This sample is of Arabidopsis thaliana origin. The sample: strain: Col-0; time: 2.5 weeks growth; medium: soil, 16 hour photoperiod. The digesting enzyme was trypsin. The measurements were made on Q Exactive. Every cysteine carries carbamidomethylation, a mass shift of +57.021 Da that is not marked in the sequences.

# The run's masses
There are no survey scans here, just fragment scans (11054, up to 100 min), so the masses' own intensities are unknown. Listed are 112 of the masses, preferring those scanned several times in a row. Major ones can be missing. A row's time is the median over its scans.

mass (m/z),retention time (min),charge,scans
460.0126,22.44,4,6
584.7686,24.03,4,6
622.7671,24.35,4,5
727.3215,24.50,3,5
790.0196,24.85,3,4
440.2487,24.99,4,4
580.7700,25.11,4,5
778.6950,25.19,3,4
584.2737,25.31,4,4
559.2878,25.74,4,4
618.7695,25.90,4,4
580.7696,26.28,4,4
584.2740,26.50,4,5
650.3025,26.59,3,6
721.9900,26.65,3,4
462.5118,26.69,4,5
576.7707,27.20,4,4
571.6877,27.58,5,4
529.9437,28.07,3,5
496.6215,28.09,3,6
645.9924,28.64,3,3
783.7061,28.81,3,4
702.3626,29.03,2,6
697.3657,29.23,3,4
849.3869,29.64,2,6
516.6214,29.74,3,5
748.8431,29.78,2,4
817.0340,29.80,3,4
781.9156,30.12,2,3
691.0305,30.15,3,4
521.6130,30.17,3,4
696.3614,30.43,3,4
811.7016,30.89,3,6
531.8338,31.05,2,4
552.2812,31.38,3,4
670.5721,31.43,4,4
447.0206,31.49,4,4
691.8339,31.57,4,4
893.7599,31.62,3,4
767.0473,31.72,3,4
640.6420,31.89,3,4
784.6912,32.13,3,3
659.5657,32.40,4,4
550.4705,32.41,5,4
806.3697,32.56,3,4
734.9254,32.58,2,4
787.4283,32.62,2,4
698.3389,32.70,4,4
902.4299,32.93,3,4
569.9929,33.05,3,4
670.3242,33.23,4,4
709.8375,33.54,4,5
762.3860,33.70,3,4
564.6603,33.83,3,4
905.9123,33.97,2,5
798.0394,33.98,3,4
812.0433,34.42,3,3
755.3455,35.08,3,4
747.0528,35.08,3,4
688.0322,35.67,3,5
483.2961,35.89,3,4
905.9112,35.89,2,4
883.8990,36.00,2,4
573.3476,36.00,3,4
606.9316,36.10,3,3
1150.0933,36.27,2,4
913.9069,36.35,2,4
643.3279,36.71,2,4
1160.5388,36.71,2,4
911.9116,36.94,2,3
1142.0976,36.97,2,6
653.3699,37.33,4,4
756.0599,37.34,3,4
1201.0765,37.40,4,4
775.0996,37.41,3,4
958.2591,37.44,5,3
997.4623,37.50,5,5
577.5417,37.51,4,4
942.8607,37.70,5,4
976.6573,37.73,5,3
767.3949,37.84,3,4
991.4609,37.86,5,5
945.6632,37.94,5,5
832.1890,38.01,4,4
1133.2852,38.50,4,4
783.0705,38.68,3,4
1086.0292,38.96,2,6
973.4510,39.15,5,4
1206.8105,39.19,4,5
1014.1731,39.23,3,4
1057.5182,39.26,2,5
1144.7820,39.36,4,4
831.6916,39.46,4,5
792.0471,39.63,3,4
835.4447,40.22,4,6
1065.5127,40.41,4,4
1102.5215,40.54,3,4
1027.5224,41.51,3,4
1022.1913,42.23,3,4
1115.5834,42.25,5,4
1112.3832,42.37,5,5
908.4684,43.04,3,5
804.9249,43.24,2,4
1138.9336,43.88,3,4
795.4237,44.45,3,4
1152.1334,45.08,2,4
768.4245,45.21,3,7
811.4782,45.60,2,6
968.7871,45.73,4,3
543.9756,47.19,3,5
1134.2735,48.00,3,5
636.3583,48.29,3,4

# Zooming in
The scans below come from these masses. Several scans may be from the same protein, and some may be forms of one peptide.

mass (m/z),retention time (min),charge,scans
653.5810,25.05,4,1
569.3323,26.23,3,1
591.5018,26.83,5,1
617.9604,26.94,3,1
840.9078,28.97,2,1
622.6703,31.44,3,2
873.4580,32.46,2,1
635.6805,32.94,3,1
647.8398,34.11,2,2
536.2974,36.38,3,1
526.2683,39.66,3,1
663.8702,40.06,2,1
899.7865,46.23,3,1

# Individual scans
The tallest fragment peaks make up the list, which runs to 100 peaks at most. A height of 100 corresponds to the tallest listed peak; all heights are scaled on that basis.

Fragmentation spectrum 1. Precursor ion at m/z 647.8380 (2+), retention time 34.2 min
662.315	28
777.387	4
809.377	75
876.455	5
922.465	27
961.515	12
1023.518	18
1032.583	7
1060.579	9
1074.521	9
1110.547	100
Ranked matches:
1. AISTLFGRDVSE (very strong, 99%)
Matched peaks: y6 = 662.315, y7 = 809.377, y8 = 922.465, y9 = 1023.518, y10 = 1110.547, b9 = 961.515, b10 = 1060.579, a10 = 1032.583

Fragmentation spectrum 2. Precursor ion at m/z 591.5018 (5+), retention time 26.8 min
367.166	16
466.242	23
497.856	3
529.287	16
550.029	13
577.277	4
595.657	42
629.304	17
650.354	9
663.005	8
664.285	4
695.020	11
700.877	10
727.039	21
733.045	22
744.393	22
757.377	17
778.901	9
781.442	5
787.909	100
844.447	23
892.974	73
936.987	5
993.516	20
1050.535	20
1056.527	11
Ranked matches:
1. ASHAVYQPNGGSPISSTNKPISENRWR (very strong, 99%)
Matched peaks: y8++ = 529.287, y10++ = 650.354, y11++ = 700.877, y12++ = 744.393, y13++ = 787.909, y14++ = 844.447, y15++ = 892.974, y15+++ = 595.657, y18++ = 993.516, y19++ = 1050.535, y20+++ = 733.045, b5 = 466.242, b6 = 629.304, b7 = 757.377, y13-H2O++ = 778.901

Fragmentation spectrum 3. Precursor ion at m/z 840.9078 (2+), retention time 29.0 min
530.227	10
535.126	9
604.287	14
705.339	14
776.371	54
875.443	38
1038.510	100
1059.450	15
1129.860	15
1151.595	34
Ranked matches:
1. ATDNQLYVATCSPAR(+14.02) (very weak, 35%)
Matched peaks: y5 = 604.287, y6 = 705.339, y7 = 776.371, y8 = 875.443, y9 = 1038.510, y10 = 1151.595, b5 = 530.227

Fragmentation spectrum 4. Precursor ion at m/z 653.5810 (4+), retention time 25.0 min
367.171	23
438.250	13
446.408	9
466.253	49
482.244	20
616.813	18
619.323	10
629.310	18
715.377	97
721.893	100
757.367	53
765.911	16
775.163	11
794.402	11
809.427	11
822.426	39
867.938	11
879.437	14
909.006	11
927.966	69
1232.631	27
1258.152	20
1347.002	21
Compared with scan 2, this peptide measures about 342.18 Da lighter. The peaks in common include scan 2's b5, b6 and b7. Shifted by that mass, divided by the ion's charge: scan 2's y13++ to 616.813 (y11++ here), y15++ to 721.893 (y13++ here), y18++ to 822.426 (y16++ here), y19++ to 879.437 (y17++ here).
Ranked matches:
1. ASHAVYQPNGGSPISSTNKPISENR (strong, 90%)
Matched peaks: y6 = 715.377, y11 = 1232.631, y11++ = 616.813, y13++ = 721.893, y16++ = 822.426, y17++ = 879.437, y18++ = 927.966, b4 = 367.171, b5 = 466.253, b6 = 629.310, b7 = 757.367, a5 = 438.250

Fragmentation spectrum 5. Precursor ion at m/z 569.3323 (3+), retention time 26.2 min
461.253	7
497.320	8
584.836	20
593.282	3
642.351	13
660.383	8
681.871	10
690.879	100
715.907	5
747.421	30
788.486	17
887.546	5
Ranked matches:
1. VLLPDGSHVKYPKPR (very strong, 99%)
Matched peaks: y4 = 497.320, y5 = 660.383, y6 = 788.486, y7 = 887.546, y10++ = 584.836, y11++ = 642.351, y12++ = 690.879, y13++ = 747.421, y12-H2O++ = 681.871

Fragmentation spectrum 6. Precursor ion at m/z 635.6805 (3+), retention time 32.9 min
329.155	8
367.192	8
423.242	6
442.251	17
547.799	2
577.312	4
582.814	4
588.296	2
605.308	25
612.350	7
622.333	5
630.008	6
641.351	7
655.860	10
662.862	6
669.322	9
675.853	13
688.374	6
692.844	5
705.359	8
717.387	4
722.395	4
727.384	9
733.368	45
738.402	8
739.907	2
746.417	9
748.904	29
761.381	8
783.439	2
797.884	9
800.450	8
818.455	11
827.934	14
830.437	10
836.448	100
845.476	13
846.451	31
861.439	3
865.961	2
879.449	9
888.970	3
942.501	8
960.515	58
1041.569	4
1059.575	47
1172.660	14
Ranked matches:
1. RGDLYQLVDVQRLDSK (very strong, 99%)
Matched peaks: y6 = 746.417, y7 = 845.476, y7++ = 423.242, y8 = 960.515, y9 = 1059.575, y10 = 1172.660, b3 = 329.155, b5 = 605.308, b6 = 733.368, b6++ = 367.192, b7 = 846.451, b12++ = 722.395, b14++ = 836.448, y8-H2O = 942.501, y9-H2O = 1041.569, y15-H2O++ = 865.961, b14-NH3++ = 827.934, a5 = 577.312, a7 = 818.455, precursor-NH3+++ = 630.008

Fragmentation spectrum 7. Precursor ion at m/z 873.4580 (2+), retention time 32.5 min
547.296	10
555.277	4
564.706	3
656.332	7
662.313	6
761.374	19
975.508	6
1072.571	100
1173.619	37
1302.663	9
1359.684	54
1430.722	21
Ranked matches:
1. TLTAGETPTIVDTDVGR (strong, 90%)
Matched peaks: y6 = 662.313, y9 = 975.508, y10 = 1072.571, y11 = 1173.619, y12 = 1302.663, y13 = 1359.684, y14 = 1430.722, b6-H2O = 555.277, b7-H2O = 656.332

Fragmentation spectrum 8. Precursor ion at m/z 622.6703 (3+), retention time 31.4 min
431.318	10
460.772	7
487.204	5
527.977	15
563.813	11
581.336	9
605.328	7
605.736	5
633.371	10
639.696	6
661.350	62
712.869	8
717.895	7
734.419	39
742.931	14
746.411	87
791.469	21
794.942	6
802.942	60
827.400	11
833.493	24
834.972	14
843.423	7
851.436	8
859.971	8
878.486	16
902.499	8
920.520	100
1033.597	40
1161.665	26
Ranked matches:
1. FNIGLCQLSVTSDKKR (very strong, 99%)
Matched peaks: y5 = 633.371, y6 = 734.419, y7 = 833.493, y8 = 920.520, y9 = 1033.597, y10 = 1161.665, y10++ = 581.336, y11++ = 661.350, y12++ = 717.895, y13++ = 746.411, y14++ = 802.942, y15++ = 859.971

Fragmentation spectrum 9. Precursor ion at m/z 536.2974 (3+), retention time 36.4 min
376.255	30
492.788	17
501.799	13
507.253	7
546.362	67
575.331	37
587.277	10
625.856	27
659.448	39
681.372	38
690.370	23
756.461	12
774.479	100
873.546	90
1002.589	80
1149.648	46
Ranked matches:
1. NLETFEVDLGITKK (very strong, 99%)
Matched peaks: y3 = 376.255, y5 = 546.362, y6 = 659.448, y7 = 774.479, y8 = 873.546, y9 = 1002.589, y9++ = 501.799, y10 = 1149.648, y10++ = 575.331, y11++ = 625.856, y12++ = 690.370, y7-H2O = 756.461, y9-H2O++ = 492.788, y12-H2O++ = 681.372, b5-H2O = 587.277

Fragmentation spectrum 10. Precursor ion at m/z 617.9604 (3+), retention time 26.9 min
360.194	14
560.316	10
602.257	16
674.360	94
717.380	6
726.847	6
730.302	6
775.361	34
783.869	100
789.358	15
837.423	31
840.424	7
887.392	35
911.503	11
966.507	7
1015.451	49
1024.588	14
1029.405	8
Ranked matches:
1. DGINDRTDQYGGSIANR (very strong, 99%)
Matched peaks: y5 = 560.316, y7 = 674.360, y8 = 837.423, y13++ = 726.847, y14++ = 783.869, b8 = 887.392, b9 = 1015.451, y14-NH3++ = 775.361

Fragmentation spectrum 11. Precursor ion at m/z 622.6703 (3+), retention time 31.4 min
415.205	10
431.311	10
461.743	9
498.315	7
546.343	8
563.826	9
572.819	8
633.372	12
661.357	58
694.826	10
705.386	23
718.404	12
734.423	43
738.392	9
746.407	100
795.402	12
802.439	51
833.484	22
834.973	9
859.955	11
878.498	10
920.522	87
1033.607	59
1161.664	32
Same precursor as scan 8 and at about the same time. Shared peaks include that scan's y5, y6, y7, y8, y9, y10, y11++ and y13++.
Ranked matches:
1. FNIGLCQLSVTSDKKR (very strong, 99%)
Matched peaks: y3 = 431.311, y4 = 546.343, y5 = 633.372, y6 = 734.423, y7 = 833.484, y8 = 920.522, y9 = 1033.607, y10 = 1161.664, y11++ = 661.357, y13++ = 746.407, y10-NH3++ = 572.819, b4-NH3 = 415.205

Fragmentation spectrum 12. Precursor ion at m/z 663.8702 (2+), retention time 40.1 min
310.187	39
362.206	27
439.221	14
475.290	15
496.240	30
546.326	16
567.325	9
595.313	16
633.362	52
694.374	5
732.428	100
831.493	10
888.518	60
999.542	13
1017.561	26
Ranked matches:
1. (-17.03)-QVVEGVVSAIGASK (very strong, 99%)
Matched peaks: y4 = 362.206, y5 = 475.290, y6 = 546.326, y7 = 633.362, y8 = 732.428, y9 = 831.493, y10 = 888.518, y11 = 1017.561, b4 = 439.221, b5 = 496.240, b6 = 595.313, b7 = 694.374, y11-H2O = 999.542

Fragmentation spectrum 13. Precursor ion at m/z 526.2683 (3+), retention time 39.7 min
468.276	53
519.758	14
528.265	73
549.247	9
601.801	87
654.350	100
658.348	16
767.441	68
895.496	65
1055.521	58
Ranked matches:
1. GGFIFCQLWHVGR (very strong, 99%)
Matched peaks: y4 = 468.276, y5 = 654.350, y6 = 767.441, y7 = 895.496, y8 = 1055.521, y8++ = 528.265, y9++ = 601.801, y10++ = 658.348, y8-NH3++ = 519.758

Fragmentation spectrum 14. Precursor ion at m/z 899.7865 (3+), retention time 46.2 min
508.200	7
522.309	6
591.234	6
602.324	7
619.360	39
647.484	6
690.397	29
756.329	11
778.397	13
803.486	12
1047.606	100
Ranked matches:
1. TFYTQDPVVGYTDYPFLAPFSRL (strong, 90%)
Matched peaks: y4 = 522.309, y5 = 619.360, y6 = 690.397, y7 = 803.486, y9 = 1047.606, b6 = 756.329

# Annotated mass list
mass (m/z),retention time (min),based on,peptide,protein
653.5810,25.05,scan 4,ASHAVYQPNGGSPISSTNKPISENR,OPR3
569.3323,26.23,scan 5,VLLPDGSHVKYPKPR,OPR3
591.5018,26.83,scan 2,ASHAVYQPNGGSPISSTNKPISENRWR,OPR3
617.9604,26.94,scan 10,DGINDRTDQYGGSIANR,OPR3
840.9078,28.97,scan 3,ATDNQLYVATCSPAR(+14.02) (only a guess),"NLP3, if the peptide is right"
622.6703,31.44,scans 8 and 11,FNIGLCQLSVTSDKKR,NLP3
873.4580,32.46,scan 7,TLTAGETPTIVDTDVGR,NLP3
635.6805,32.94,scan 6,RGDLYQLVDVQRLDSK,NLP3
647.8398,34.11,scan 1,AISTLFGRDVSE,indole-3-glycerol-phosphate synthase (A0A7G2FGM4)
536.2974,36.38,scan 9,NLETFEVDLGITKK,indole-3-glycerol-phosphate synthase (A0A7G2FGM4)
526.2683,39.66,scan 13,GGFIFCQLWHVGR,OPR3
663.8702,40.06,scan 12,(-17.03)-QVVEGVVSAIGASK,OPR3
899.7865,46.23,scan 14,TFYTQDPVVGYTDYPFLAPFSRL,OPR3

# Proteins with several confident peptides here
- Scans 1 and 9: 2 peptides of indole-3-glycerol-phosphate synthase (AT9943_LOCUS21613, A0A7G2FGM4). These scans cover residues 403-416 and 471-482 of its 482 residues.
- Scans 2, 4, 5, 10, 12, 13 and 14: 7 peptides of 12-oxophytodienoate reductase 3 (OPR3, Q9FUP0). These scans cover residues 100-154, 199-215, 221-234 and 369-391 of its 391 residues.
- Scans 6, 7, 8 and 11: 3 peptides of Omega-amidase, chloroplastic (NLP3, Q8RUF8). These scans cover residues 88-103, 220-236 and 354-369 of its 369 residues. Scan 3 may belong here too.